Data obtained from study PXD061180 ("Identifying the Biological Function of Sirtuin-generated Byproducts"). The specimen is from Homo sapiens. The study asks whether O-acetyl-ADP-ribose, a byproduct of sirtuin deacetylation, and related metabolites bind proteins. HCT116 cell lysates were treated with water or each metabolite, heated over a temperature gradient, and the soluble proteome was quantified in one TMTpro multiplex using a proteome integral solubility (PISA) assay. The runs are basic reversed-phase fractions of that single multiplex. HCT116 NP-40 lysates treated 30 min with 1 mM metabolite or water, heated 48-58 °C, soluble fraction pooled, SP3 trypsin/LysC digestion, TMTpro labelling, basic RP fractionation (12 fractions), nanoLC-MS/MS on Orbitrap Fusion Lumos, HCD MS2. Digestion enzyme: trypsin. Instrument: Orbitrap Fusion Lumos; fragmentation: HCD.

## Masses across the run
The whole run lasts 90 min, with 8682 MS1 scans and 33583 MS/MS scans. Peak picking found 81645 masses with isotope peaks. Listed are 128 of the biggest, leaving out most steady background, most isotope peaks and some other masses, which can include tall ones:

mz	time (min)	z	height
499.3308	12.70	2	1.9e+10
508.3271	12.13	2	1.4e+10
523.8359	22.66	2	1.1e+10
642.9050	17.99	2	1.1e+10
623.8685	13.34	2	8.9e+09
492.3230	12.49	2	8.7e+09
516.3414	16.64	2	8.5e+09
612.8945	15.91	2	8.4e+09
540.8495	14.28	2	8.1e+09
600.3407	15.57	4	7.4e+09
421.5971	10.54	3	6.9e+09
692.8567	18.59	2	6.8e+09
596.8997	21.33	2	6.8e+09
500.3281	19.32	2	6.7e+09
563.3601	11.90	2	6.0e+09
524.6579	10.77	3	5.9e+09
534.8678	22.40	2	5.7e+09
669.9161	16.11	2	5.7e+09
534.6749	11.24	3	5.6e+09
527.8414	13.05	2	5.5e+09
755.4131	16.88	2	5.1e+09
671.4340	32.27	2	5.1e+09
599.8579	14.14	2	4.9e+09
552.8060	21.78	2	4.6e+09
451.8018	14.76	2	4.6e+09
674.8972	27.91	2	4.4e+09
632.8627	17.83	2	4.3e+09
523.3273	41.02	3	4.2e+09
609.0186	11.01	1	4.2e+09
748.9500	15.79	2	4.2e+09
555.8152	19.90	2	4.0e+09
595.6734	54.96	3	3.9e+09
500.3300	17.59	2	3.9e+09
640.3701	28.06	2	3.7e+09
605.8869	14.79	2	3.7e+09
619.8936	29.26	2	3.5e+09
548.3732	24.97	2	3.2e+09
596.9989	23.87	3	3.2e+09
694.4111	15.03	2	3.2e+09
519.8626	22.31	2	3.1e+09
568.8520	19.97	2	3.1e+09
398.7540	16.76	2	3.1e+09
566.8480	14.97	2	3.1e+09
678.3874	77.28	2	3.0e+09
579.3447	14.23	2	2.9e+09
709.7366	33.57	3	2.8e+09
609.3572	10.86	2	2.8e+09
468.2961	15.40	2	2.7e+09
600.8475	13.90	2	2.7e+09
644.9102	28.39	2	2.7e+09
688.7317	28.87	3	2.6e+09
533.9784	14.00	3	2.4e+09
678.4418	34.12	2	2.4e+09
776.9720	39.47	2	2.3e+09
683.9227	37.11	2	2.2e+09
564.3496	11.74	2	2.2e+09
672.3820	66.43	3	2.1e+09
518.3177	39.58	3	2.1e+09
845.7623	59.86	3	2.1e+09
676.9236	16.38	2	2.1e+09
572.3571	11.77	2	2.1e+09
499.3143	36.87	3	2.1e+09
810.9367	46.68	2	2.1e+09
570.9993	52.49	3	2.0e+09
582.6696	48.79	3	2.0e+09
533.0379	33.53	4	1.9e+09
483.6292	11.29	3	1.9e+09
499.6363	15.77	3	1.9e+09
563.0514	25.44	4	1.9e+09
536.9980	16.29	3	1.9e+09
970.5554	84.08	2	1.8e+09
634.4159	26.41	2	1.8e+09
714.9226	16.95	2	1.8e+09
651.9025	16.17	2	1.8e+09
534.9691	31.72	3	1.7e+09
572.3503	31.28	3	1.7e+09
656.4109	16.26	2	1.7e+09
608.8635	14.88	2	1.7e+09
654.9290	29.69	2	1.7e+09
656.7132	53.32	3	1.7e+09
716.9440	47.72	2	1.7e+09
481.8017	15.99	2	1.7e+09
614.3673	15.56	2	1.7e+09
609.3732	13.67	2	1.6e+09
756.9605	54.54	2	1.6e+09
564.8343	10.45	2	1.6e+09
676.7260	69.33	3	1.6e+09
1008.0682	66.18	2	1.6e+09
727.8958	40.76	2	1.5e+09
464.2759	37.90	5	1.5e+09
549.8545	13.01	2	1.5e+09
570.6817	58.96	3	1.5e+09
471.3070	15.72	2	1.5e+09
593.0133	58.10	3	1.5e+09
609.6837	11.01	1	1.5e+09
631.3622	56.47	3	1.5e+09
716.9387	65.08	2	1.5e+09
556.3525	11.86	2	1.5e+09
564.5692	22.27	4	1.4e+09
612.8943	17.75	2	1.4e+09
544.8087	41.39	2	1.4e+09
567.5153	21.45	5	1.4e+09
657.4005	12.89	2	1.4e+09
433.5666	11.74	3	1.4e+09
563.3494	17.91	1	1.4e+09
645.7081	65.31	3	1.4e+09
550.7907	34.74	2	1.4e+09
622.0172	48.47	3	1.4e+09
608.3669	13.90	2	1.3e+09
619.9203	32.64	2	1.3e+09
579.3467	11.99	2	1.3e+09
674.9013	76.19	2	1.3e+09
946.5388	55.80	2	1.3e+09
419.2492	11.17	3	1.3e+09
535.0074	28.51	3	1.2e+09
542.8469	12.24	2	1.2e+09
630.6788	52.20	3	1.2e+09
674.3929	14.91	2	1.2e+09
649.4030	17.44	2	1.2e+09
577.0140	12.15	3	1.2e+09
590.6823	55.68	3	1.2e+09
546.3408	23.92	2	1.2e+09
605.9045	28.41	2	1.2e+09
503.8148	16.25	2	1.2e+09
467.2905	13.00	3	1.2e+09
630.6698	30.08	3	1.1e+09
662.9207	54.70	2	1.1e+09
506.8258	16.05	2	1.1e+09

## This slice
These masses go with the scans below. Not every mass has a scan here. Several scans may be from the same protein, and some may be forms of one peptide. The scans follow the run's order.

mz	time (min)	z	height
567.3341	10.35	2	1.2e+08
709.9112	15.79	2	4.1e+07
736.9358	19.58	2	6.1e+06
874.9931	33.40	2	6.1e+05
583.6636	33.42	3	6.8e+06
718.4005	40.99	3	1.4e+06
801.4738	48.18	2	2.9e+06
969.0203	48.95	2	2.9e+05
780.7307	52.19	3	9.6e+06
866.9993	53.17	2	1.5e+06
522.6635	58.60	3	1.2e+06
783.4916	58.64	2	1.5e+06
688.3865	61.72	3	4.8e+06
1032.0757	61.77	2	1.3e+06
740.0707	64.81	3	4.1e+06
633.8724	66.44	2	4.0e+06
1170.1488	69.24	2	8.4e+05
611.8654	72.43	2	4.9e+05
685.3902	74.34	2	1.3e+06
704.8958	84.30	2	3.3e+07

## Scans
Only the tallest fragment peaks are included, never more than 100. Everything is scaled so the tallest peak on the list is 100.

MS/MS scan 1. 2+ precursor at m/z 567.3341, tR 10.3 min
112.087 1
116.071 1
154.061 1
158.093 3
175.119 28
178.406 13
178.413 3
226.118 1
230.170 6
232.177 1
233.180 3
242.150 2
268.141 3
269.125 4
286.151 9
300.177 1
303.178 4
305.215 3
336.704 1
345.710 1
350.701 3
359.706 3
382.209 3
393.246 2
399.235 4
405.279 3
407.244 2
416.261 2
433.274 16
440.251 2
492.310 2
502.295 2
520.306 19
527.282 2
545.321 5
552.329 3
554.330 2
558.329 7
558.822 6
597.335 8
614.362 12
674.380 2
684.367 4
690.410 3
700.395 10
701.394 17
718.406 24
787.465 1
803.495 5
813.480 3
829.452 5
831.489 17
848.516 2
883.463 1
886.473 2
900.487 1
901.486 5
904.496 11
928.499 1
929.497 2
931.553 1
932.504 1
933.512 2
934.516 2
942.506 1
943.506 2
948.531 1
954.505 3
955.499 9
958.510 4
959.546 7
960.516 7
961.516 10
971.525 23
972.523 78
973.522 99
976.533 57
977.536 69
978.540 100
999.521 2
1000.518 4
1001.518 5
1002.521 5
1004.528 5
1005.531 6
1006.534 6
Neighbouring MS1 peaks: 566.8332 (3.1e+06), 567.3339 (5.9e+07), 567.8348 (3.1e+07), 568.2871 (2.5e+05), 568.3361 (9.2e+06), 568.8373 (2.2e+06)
Top candidate: [+304.2071]-QSPTLQR (confidence 0.99)
Peak annotations: 175.119 y1, 718.406 b4, 520.306 b2, 831.489 b5, 701.394 y6, 433.274 b1, 614.362 y5, 700.395 b4-18, 286.151 y2-17, 597.335 y5-17, 959.546 b6, 558.329 precursor-18^2+, 558.822 precursor-17^2+, 803.495 a5, 684.367 y6-17, 303.178 y2, 399.235 y3-17, 813.480 b5-18, 305.215 whole tag, 158.093 y1-17, 405.279 a1, 690.410 a4, 440.251 int(PTLQ), 416.261 y3, 502.295 b2-18, 492.310 a2, 931.553 a6, 112.087 immonium R-17

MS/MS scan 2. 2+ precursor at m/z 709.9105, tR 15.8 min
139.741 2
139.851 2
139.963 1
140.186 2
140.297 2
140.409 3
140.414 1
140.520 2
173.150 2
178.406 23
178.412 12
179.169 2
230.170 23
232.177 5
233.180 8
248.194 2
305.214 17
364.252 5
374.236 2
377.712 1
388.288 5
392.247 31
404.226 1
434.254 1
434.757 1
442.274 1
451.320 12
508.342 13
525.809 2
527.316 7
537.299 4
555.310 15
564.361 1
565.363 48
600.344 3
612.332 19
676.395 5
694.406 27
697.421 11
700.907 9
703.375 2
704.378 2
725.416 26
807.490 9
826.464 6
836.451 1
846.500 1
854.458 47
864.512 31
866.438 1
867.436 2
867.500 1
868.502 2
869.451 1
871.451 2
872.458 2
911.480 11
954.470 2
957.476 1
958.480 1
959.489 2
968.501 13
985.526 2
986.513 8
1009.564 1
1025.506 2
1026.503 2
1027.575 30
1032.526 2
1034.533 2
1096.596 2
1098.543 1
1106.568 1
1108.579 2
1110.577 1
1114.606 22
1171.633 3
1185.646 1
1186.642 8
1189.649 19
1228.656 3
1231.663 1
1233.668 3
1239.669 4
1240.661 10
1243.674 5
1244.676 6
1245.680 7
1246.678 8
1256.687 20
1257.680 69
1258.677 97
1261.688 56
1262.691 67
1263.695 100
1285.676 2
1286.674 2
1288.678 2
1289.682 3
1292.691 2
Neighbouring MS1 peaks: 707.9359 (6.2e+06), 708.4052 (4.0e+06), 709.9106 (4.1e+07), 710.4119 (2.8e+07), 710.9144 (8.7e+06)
Top candidate: [+304.2071]-SYGLEGGK[+304.2071] (confidence 0.99)
Peak annotations: 565.363 y3, 854.458 b5, 392.247 b1, 864.512 y6, 1027.575 y7, 694.406 y4, 725.416 b4, 612.332 b3, 305.214 whole tag, 555.310 b2, 968.501 b7, 508.342 y2, 451.320 y1, 697.421 a4, 911.480 b6, 807.490 y5, 700.907 precursor-18^2+, 527.316 a2, 826.464 a5, 364.252 a1, 676.395 y4-18, 537.299 b2-18, 1009.564 y7-18, 846.500 y6-18, 836.451 b5-18

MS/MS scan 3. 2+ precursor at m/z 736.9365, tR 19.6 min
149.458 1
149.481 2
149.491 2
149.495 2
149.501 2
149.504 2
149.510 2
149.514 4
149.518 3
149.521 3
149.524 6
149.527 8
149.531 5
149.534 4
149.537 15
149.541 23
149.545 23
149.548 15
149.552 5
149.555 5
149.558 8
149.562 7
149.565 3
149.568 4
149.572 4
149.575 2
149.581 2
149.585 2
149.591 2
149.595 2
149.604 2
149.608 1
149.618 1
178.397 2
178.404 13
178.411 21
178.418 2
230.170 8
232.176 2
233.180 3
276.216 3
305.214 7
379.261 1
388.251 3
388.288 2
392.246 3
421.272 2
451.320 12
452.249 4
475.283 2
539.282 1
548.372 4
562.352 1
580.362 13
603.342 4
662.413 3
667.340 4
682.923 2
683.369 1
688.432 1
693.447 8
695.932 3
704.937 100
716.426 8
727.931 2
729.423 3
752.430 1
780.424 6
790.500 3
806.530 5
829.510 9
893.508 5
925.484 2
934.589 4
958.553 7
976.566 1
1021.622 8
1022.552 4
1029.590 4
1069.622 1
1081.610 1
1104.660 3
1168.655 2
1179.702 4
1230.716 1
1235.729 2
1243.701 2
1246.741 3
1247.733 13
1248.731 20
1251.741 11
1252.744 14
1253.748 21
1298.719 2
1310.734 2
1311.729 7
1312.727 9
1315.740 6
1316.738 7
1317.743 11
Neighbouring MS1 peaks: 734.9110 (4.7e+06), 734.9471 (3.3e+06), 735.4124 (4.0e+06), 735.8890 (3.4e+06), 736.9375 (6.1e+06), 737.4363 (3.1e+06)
Top candidate: [+304.2071]-M[+15.9949]SQLIEK[+304.2071] (confidence 0.90)
Peak annotations: 704.937 precursor-64^2+, 580.362 y2, 451.320 y1, 829.510 b5-64, 716.426 b4-64, 693.447 y3, 1021.622 y6, 958.553 b6-64, 305.214 whole tag, 780.424 b4, 806.530 y4, 893.508 b5, 603.342 b3-64, 452.249 b1, 667.340 b3, 1022.552 b6, 934.589 y5, 727.931 precursor-18^2+, 475.283 b2-64, 539.282 b2, 752.430 a4, 562.352 y2-18

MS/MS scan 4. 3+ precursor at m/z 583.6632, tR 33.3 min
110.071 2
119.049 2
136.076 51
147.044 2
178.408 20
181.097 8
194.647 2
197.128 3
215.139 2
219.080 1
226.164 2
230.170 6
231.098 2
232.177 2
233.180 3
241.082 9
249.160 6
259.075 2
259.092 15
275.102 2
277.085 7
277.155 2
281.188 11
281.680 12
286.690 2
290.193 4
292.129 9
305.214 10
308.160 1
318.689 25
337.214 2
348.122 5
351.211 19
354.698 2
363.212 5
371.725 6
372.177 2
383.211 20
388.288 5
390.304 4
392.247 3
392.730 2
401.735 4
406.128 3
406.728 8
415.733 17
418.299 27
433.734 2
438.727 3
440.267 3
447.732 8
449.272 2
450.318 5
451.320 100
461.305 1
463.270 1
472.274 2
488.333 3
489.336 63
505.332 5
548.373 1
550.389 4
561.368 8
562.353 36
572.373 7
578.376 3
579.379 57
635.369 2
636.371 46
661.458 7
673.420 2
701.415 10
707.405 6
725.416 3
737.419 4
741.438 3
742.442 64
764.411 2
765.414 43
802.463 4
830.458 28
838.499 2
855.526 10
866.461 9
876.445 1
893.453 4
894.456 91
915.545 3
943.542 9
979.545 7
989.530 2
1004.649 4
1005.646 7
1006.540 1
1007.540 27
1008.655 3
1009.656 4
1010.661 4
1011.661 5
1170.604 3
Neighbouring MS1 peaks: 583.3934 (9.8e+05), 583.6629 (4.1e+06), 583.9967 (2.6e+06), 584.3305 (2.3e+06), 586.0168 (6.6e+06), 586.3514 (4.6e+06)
Top candidate: [+304.2071]-LAM[+15.9949]EEIYQK[+304.2071] (confidence 0.99)
Peak annotations: 451.320 y1, 894.456 b5, 742.442 y3, 489.336 b2, 579.379 y2, 136.076 immonium Y, 636.371 b3, 765.414 b4, 562.353 y2-17, 830.458 b5-64, 1007.540 b6, 418.299 b1, 259.092 int(EE), 281.680 y2-17^2+, 305.214 whole tag, 855.526 y4, 701.415 b4-64, 866.461 a5, 292.129 int(YQ), 241.082 int(EE-18), 943.542 b6-64, 561.368 y2-18, 572.373 b3-64, 277.085 int(M[+15.9949]E), 979.545 a6, 249.160 int(IY-28), 371.725 y3^2+, 363.212 y3-17^2+, 348.122 int(AM[+15.9949]E), 737.419 a4, 290.193 y2^2+, 390.304 a1, 725.416 y3-17, 406.128 int(M[+15.9949]EE), 1170.604 b7, 277.155 int(IY), 259.075 int(M[+15.9949]E-18), 372.177 int(EEI), 231.098 int(EE-28), 226.164 y1^2+, 838.499 y4-17, 989.530 b6-18, 219.080 int(AM[+15.9949]), 876.445 b5-18

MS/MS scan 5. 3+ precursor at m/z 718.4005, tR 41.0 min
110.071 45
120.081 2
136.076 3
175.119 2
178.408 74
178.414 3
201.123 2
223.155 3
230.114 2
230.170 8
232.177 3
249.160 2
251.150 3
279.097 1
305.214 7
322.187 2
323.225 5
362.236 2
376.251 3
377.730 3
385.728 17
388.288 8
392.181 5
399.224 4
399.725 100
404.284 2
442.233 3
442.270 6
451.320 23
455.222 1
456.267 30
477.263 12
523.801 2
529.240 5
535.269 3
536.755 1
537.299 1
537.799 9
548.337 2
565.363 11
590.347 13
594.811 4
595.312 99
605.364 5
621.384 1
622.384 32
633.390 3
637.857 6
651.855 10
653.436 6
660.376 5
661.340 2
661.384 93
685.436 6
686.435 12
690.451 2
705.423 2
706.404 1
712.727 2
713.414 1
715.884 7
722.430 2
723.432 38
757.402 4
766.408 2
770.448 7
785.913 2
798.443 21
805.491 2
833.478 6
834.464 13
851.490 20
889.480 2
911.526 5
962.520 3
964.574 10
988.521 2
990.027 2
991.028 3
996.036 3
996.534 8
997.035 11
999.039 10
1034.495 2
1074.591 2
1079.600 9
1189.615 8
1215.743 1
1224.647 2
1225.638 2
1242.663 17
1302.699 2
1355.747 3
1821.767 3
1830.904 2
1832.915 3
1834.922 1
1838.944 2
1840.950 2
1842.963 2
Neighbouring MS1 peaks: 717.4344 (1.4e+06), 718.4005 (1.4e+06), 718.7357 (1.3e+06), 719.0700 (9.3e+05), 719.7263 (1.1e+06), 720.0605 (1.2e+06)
Top candidate: [+304.2071]-GDIAHIYDIQTGNK[+304.2071] (confidence 0.99)
Peak annotations: 399.725 b5^2+, 595.312 b8^2+, 661.384 b4, 110.071 immonium H, 723.432 y4, 622.384 y3, 456.267 b6^2+, 451.320 y1, 798.443 b5, 851.490 y5, 1242.663 y8, 590.347 b3, 834.464 y5-17, 477.263 b2, 565.363 y2, 964.574 y6, 651.855 b9^2+, 537.799 b7^2+, 1079.600 y7, 1189.615 b8, 305.214 whole tag, 770.448 a5, 715.884 b10^2+, 833.478 y5-18, 529.240 int(HIYD), 911.526 b6, 392.181 int(IYD), 605.364 y3-17, 757.402 b11-18^2+, 251.150 int(HI), 633.390 a4, 1355.747 y9, 136.076 immonium Y, 223.155 int(HI-28), 1225.638 y8-17, 322.187 int(IAH), 712.727 precursor-17^3+, 1302.699 b9, 705.423 y4-18, 1224.647 y8-18, 1074.591 b7, 362.236 b1, 548.337 y2-17, 766.408 b11^2+, 785.913 b12-18^2+, 230.114 int(QT), 706.404 y4-17, 279.097 int(YD)

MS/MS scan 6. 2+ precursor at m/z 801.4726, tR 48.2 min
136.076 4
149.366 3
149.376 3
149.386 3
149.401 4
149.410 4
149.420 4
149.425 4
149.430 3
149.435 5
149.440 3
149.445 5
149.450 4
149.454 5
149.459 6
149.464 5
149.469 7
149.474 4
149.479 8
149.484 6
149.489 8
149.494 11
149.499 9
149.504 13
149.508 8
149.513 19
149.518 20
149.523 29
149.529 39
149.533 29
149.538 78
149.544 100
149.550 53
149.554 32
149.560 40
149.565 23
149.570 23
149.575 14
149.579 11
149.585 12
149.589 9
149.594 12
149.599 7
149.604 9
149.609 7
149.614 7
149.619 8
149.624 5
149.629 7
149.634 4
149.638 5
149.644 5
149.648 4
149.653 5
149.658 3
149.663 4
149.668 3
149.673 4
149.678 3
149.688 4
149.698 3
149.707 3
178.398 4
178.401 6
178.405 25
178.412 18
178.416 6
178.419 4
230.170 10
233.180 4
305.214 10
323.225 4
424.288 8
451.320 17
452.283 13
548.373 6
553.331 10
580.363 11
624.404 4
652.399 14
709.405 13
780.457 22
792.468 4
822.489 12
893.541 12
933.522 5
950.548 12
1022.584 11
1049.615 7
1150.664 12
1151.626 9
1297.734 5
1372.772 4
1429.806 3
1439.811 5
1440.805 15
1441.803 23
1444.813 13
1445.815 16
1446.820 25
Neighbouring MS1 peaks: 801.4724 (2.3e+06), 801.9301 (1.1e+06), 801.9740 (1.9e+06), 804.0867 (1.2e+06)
Top candidate: [+304.2071]-FTVQIEEK[+304.2071] (confidence 0.99)
Peak annotations: 780.457 b4, 451.320 y1, 652.399 b3, 452.283 b1, 709.405 y3, 822.489 y4, 950.548 y5, 893.541 b5, 1150.664 y7, 1022.584 b6, 580.363 y2, 305.214 whole tag, 553.331 b2, 1151.626 b7, 424.288 a1, 1049.615 y6, 933.522 y5-17, 792.468 precursor-18^2+, 624.404 a3

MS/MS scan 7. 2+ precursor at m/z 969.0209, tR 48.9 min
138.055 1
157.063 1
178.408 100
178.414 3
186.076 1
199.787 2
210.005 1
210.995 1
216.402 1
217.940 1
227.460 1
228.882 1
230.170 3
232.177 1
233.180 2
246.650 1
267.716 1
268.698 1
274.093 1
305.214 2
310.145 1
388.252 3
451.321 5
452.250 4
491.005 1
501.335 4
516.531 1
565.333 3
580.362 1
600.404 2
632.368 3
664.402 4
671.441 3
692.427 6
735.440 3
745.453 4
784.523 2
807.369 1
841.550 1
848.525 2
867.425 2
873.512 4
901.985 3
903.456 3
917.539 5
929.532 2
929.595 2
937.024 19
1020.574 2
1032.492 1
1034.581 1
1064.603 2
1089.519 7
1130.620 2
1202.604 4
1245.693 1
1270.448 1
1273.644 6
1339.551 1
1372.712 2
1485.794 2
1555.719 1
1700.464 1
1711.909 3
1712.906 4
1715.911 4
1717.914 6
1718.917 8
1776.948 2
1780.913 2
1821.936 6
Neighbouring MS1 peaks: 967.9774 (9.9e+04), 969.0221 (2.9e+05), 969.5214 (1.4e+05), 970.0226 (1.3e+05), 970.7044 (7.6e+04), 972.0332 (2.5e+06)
Top candidate: [+304.2071]-M[+15.9949]LVALGEC[+57.0215]YEK[+304.2071] (confidence 0.99)
Peak annotations: 937.024 precursor-64^2+, 1089.519 y6, 1273.644 y8, 451.321 y1, 1202.604 y7, 501.335 b2-64, 664.402 b3, 452.250 b1, 735.440 b4, 671.441 b4-64, 903.456 y4, 565.333 b2, 305.214 whole tag, 1372.712 y9, 600.404 b3-64, 1485.794 y10, 1130.620 b8-64, 848.525 b5, 784.523 b5-64, 1034.581 b7, 841.550 b6-64, 580.362 y2, 1032.492 y5

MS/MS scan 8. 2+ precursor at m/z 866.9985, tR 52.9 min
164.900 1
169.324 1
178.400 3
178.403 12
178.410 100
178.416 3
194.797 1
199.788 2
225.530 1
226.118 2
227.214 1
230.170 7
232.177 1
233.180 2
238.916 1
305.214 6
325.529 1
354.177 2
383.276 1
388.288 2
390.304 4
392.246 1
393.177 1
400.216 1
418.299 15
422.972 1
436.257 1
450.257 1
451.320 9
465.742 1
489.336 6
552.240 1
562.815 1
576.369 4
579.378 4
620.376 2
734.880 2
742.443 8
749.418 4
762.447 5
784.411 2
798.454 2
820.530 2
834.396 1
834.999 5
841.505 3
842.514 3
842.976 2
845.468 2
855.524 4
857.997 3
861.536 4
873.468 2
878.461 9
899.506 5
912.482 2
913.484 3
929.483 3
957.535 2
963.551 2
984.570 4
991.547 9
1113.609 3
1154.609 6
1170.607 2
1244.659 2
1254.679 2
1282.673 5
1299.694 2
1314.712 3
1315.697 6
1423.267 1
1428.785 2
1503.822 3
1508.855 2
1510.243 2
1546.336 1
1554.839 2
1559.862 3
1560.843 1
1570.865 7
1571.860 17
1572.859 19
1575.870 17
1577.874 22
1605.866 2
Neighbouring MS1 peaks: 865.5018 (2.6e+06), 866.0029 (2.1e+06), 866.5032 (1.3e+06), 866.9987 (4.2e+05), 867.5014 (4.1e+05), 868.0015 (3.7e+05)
Relative to scan 4, the neutral mass is about 15.99 Da lighter. Shared peaks include scan 4's b1, b2, y1, y2, y3 and y4. Shifted by that mass: scan 4's b3 to 620.376, b4 to 749.418, b5 to 878.461, b6 to 991.547, b7 to 1154.609.
Top candidate: [+304.2071]-LAMEEIYQK[+304.2071] (confidence 0.90)
Peak annotations: 418.299 b1, 991.547 b6, 878.461 b5, 451.320 y1, 742.443 y3, 1154.609 b7, 305.214 whole tag, 489.336 b2, 1315.697 y8, 1282.673 b8, 390.304 a1, 579.378 y2, 855.524 y4, 749.418 b4, 984.570 y5, 857.997 precursor-18^2+, 1113.609 y6, 620.376 b3, 963.551 a6, 1244.659 y7, 1254.679 a8

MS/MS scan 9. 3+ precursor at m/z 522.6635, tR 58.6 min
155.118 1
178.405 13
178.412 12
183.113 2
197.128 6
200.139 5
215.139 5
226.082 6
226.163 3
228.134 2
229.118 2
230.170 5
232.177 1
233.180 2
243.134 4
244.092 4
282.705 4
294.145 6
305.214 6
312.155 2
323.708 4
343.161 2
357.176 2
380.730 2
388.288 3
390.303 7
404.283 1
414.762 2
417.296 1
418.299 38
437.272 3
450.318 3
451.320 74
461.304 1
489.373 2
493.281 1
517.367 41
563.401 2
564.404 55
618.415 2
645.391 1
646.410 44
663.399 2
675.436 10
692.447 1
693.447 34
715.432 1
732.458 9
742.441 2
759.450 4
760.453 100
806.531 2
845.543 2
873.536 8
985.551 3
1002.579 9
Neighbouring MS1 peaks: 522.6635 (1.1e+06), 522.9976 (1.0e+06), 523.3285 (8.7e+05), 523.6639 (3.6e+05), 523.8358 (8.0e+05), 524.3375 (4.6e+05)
Top candidate: [+304.2071]-IVENIELK[+304.2071] (confidence 0.99)
Peak annotations: 760.453 b4, 451.320 y1, 564.404 y2, 646.410 b3, 517.367 b2, 418.299 b1, 693.447 y3, 675.436 y3-18, 732.458 a4, 1002.579 b6, 873.536 b5, 390.303 a1, 305.214 whole tag, 226.082 int(EN-18), 215.139 int(IE-28), 200.139 int(NI-28), 244.092 int(EN), 282.705 y2^2+, 243.134 int(IE), 985.551 b6-17, 226.163 y1^2+, 806.531 y4, 229.118 int(VE), 742.441 b4-18, 343.161 int(VEN), 845.543 a5, 618.415 a3, 228.134 int(NI), 489.373 a2, 357.176 int(ENI)

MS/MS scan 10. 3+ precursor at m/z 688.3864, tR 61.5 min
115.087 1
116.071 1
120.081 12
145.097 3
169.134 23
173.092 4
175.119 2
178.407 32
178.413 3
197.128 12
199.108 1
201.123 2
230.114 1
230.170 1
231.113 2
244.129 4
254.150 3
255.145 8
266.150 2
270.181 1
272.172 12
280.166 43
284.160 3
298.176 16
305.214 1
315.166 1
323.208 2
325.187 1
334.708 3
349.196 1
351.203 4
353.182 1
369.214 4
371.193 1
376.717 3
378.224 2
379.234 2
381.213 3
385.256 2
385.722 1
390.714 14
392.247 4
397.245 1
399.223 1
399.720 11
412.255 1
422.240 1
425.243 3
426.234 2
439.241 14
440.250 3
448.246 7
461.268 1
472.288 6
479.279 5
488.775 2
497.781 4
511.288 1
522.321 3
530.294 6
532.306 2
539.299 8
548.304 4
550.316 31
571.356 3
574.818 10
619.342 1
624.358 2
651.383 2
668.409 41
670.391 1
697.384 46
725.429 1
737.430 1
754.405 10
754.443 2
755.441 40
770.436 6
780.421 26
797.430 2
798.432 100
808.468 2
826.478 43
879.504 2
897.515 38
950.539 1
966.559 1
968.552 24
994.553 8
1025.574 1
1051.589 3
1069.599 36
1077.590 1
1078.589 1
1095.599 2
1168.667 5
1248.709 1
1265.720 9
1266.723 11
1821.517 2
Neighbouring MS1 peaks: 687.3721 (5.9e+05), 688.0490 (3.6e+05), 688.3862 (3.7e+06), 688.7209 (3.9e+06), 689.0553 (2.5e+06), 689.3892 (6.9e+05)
Top candidate: [+304.2071]-SSAFTPVTAAASPVSLPR (confidence 0.99)
Peak annotations: 798.432 b5, 697.384 b4, 826.478 y8, 280.166 int(TPV-18), 668.409 y6, 755.441 y7, 897.515 y9, 1069.599 y11, 550.316 b3, 780.421 b5-18, 968.552 y10, 169.134 int(PV-28), 298.176 int(TPV), 197.128 int(PV), 120.081 immonium F, 272.172 y2, 1266.723 y13 M+1, 1265.720 y13, 255.145 y2-17, 994.553 b7, 472.288 y4, 770.436 a5, 1168.667 y12, 479.279 b2, 244.129 int(TAA), 369.214 int(PVTA), 173.092 int(TA), 392.247 b1, 334.708 y6^2+, 145.097 int(TA-28), 284.160 int(SPV), 440.250 int(PVTAA), 522.321 a3, 1051.589 y11-18, 571.356 y5, 532.306 b3-18, 808.468 y8-18, 879.504 y9-18, 266.150 int(SPV-18), 175.119 y1, 385.256 y3, 201.123 int(VT), 1095.599 b8, 378.224 y7^2+, 624.358 y13-18^2+, 651.383 y6-17, 511.288 int(PVTAAA), 737.430 y7-18, 461.268 b2-18, 950.539 y10-18, 1078.589 b8-18 M+1, 315.166 int(TAAA), 397.245 int(PVSL), 305.214 whole tag, 399.223 int(TPVT), 199.108 int(TP), 966.559 a7, 371.193 int(SPVS), 1077.590 b8-18, 230.114 int(AAS)

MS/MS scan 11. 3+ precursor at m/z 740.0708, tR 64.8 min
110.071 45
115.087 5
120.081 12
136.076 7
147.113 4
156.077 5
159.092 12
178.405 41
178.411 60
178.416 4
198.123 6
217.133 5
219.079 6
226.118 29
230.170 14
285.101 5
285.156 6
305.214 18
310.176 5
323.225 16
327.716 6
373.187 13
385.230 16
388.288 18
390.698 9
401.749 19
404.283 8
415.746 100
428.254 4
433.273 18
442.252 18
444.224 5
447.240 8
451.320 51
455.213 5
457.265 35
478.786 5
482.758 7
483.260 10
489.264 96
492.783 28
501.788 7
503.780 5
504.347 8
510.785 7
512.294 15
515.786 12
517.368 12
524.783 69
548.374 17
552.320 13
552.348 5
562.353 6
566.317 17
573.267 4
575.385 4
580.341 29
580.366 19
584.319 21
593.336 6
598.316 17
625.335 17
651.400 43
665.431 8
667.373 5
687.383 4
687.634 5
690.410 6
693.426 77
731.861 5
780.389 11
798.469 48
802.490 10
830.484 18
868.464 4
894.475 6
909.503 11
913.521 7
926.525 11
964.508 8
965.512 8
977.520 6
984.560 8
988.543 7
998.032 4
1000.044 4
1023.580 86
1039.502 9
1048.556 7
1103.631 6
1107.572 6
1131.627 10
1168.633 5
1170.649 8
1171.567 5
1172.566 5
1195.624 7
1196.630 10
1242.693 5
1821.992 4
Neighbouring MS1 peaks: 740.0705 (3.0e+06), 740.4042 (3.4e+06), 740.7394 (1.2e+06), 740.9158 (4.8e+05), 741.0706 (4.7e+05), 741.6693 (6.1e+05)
Top candidate: [+304.2071]-QFLHM[+15.9949]AFPQFAEK[+304.2071] (confidence 0.99)
Peak annotations: 415.746 b4^2+, 489.264 b5^2+, 1023.580 y6, 693.426 b3, 524.783 b6^2+, 451.320 y1, 798.469 y4, 110.071 immonium H, 651.400 y3, 226.118 int(PQ), 580.341 b2, 580.366 y2, 830.484 b4, 305.214 whole tag, 433.273 b1, 598.316 b7^2+, 512.294 y6^2+, 373.187 int(FPQ), 120.081 immonium F, 926.525 y5, 909.503 y5-17, 1131.627 b7-64, 1196.630 b7 M+1, 802.490 a4, 665.431 a3, 984.560 b6-64, 1170.649 y7, 1195.624 b7, 913.521 b5-64, 1048.556 b6, 219.079 int(M[+15.9949]A), 977.520 b5, 562.353 y2-18, 198.123 int(PQ-28), 503.780 y6-17^2+, 444.224 int(AFPQ), 552.348 a2, 285.101 int(HM[+15.9949]), 573.267 int(PQFAE)

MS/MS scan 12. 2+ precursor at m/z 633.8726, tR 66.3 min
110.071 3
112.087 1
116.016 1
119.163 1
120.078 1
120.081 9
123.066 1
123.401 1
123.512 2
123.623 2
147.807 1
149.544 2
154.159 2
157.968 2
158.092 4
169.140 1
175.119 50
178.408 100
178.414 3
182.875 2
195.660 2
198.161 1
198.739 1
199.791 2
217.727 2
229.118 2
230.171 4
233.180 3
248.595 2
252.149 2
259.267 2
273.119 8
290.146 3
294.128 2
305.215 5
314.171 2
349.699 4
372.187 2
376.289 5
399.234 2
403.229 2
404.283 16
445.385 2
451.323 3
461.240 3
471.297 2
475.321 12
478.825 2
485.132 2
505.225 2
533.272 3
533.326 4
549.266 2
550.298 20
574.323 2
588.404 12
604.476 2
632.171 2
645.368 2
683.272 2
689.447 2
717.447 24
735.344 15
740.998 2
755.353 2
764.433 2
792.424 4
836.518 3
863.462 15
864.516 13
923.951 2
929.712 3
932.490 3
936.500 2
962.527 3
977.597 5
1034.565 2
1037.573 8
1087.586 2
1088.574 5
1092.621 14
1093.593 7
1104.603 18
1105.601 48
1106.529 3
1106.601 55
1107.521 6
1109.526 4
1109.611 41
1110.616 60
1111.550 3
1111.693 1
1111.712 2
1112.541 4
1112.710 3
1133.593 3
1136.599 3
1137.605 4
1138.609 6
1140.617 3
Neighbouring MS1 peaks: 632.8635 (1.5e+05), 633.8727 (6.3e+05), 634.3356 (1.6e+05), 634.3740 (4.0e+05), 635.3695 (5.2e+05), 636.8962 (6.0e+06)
Top candidate: unidentified

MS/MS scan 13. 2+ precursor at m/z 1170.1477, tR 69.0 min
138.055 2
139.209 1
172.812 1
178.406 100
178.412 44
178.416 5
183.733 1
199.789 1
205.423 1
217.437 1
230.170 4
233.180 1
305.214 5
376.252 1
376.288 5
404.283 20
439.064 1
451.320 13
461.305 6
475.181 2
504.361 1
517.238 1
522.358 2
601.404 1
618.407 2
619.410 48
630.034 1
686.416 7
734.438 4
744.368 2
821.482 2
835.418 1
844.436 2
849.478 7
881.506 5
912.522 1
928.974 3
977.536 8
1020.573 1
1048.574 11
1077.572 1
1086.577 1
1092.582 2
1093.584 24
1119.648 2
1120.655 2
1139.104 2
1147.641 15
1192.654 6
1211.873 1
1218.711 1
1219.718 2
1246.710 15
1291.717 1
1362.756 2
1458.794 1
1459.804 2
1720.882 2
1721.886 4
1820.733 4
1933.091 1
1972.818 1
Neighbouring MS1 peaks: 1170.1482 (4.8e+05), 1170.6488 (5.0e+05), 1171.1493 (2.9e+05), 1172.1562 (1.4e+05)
Top candidate: [+304.2071]-VGPQYQAVVPDFDPAK[+304.2071] (confidence 0.99)
Peak annotations: 619.410 y3, 1093.584 y7, 404.283 b1, 1147.641 b8, 1246.710 b9, 451.320 y1, 1048.574 b7, 977.536 b6, 849.478 b5, 686.416 b4, 461.305 b2, 1192.654 y8, 881.506 y5, 305.214 whole tag, 376.288 a1, 734.438 y4, 1120.655 a8 M+1, 1119.648 a8, 1362.756 y10, 1720.882 b13, 1459.804 b11 M+1, 821.482 a5, 475.181 int(PDFD), 522.358 y2, 1458.794 b11, 1291.717 y9, 1020.573 a7, 1218.711 a9, 517.238 int(PQYQ)

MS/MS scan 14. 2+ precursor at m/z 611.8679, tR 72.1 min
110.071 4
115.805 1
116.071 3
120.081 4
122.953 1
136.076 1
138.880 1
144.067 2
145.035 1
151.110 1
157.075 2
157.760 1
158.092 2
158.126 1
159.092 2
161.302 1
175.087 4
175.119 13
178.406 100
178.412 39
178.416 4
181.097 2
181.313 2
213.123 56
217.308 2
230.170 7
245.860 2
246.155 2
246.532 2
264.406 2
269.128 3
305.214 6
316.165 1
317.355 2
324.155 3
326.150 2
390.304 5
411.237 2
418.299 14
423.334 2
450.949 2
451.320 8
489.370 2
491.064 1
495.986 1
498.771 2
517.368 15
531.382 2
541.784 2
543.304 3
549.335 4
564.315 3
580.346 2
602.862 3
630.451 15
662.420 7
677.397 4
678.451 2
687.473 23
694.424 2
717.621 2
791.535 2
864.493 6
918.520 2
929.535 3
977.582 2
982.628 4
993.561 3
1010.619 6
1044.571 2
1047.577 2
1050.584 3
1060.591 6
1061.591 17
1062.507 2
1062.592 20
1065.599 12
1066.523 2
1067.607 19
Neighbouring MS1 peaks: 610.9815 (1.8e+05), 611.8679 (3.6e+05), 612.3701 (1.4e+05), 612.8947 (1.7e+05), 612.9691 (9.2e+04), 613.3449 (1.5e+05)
Top candidate: unidentified

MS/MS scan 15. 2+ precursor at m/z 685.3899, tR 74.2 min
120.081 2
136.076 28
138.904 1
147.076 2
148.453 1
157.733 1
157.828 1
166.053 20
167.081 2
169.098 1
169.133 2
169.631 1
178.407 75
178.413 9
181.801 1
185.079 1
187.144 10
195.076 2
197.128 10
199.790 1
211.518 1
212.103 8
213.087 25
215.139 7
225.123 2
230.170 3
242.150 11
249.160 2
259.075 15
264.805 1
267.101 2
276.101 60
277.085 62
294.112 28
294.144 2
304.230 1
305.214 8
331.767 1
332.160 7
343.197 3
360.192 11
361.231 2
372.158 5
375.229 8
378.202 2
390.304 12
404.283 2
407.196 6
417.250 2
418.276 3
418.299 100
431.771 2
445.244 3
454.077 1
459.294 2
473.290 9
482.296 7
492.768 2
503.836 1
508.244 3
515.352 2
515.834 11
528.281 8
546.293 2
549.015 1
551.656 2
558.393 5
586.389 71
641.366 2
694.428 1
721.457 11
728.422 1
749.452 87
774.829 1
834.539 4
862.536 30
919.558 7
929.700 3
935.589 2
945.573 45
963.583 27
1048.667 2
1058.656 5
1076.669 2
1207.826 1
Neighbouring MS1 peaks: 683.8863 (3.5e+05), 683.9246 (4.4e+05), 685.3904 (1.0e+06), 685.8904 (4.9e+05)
Top candidate: [+304.2071]-LPAYLTIQM[+15.9949] (confidence 0.99)
Peak annotations: 418.299 b1, 749.452 b4, 586.389 b3, 277.085 y2-17, 276.101 y2-18, 945.573 b6-18, 862.536 b5, 136.076 immonium Y, 294.112 y2, 963.583 b6, 166.053 y1, 390.304 a1, 360.192 int(YLT-18), 721.457 a4, 242.150 int(IQ), 187.144 int(LT-28), 197.128 int(LT-18), 305.214 whole tag, 332.160 int(PAY), 215.139 int(LT), 407.196 y3, 1058.656 b7-18, 558.393 a3, 834.539 a5, 343.197 y3-64, 508.244 y4, 445.244 int(PAYL), 515.352 b2, 935.589 a6, 378.202 int(YLT), 546.293 int(PAYLT), 1076.669 b7, 1048.667 a7, 169.098 int(PA)

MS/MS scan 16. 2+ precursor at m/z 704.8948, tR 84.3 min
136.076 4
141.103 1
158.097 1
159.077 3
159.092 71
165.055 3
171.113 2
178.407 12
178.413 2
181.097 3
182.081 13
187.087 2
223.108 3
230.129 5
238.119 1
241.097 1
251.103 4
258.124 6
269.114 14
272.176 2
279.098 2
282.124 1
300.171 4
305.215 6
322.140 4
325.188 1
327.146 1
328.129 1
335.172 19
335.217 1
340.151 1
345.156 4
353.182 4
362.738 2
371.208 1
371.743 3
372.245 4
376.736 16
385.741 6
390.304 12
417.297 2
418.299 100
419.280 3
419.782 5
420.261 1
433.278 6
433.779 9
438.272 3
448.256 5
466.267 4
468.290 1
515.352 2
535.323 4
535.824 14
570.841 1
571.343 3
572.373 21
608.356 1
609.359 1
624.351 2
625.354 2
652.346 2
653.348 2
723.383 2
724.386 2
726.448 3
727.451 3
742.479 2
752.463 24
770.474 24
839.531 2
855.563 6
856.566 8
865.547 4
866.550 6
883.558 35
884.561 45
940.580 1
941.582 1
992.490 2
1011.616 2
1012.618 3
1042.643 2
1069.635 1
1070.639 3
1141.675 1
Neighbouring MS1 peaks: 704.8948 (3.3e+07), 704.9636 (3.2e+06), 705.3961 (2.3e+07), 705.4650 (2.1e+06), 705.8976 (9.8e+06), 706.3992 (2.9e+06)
Top candidate: [+304.2071]-LPGPTLWASY (confidence 0.99)
Peak annotations: 418.299 b1, 159.092 immonium W, 883.558 b6, 770.474 b5, 752.463 b5-18, 572.373 b3, 269.114 y2, 182.081 y1, 390.304 a1, 258.124 int(WA), 305.215 whole tag, 855.563 a6, 230.129 int(WA-28), 466.267 int(PGPTL), 865.547 b6-18, 300.171 int(LW), 345.156 int(WAS), 136.076 immonium Y, 322.140 y3-18, 353.182 int(PGPT), 251.103 y2-18, 159.077 int(AS), 652.346 int(PGPTLW), 272.176 int(LW-28), 742.479 a5, 515.352 b2, 340.151 y3, 371.208 int(LWA), 1069.635 b7, 327.146 int(WAS-18)

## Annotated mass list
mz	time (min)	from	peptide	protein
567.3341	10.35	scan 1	[+304.2071]-QSPTLQR	USP14
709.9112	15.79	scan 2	[+304.2071]-SYGLEGGK[+304.2071]	ATL2
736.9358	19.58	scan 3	[+304.2071]-M[+15.9949]SQLIEK[+304.2071]	DCAF1
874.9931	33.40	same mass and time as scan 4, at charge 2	[+304.2071]-LAM[+15.9949]EEIYQK[+304.2071]	ATL2
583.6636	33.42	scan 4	[+304.2071]-LAM[+15.9949]EEIYQK[+304.2071]	ATL2
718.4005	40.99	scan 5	[+304.2071]-GDIAHIYDIQTGNK[+304.2071]	DCAF1
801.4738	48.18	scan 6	[+304.2071]-FTVQIEEK[+304.2071]	VPS13D
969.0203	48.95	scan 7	[+304.2071]-M[+15.9949]LVALGEC[+57.0215]YEK[+304.2071]	CDC23
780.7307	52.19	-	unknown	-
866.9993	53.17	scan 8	[+304.2071]-LAMEEIYQK[+304.2071]	ATL2
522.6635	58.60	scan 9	[+304.2071]-IVENIELK[+304.2071]	VPS13D
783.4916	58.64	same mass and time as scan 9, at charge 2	[+304.2071]-IVENIELK[+304.2071]	VPS13D
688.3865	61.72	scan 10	[+304.2071]-SSAFTPVTAAASPVSLPR	DCAF1
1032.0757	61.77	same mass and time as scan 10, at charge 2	[+304.2071]-SSAFTPVTAAASPVSLPR	DCAF1
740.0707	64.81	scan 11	[+304.2071]-QFLHM[+15.9949]AFPQFAEK[+304.2071]	USP14
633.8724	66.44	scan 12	unknown	-
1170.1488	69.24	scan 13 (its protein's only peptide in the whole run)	[+304.2071]-VGPQYQAVVPDFDPAK[+304.2071]	RCOR1 (rests on one peptide)
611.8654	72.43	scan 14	unknown	-
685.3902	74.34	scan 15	[+304.2071]-LPAYLTIQM[+15.9949]	USP14
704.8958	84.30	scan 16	[+304.2071]-LPGPTLWASY	APRT

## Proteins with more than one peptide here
- Scans 1, 11 and 15: 3 peptides of Ubiquitin carboxyl-terminal hydrolase 14 (USP14, P54578). These scans cover residues 177-189, 301-307 and 320-328 of its 494 residues.
- Scans 2, 4 and 8: 2 peptides of Atlastin-2 (ATL2, Q8NHH9). These scans cover residues 226-234 and 253-260 of its 583 residues.
- Scans 3, 5 and 10: 3 peptides of DDB1- and CUL4-associated factor 1 (DCAF1, Q9Y4B6). These scans cover residues 38-44, 884-901 and 1197-1210 of its 1507 residues.
- Scans 6 and 9: 2 peptides of Intermembrane lipid transfer protein VPS13D (VPS13D, Q5THJ4). These scans cover residues 144-151 and 3937-3944 of its 4388 residues.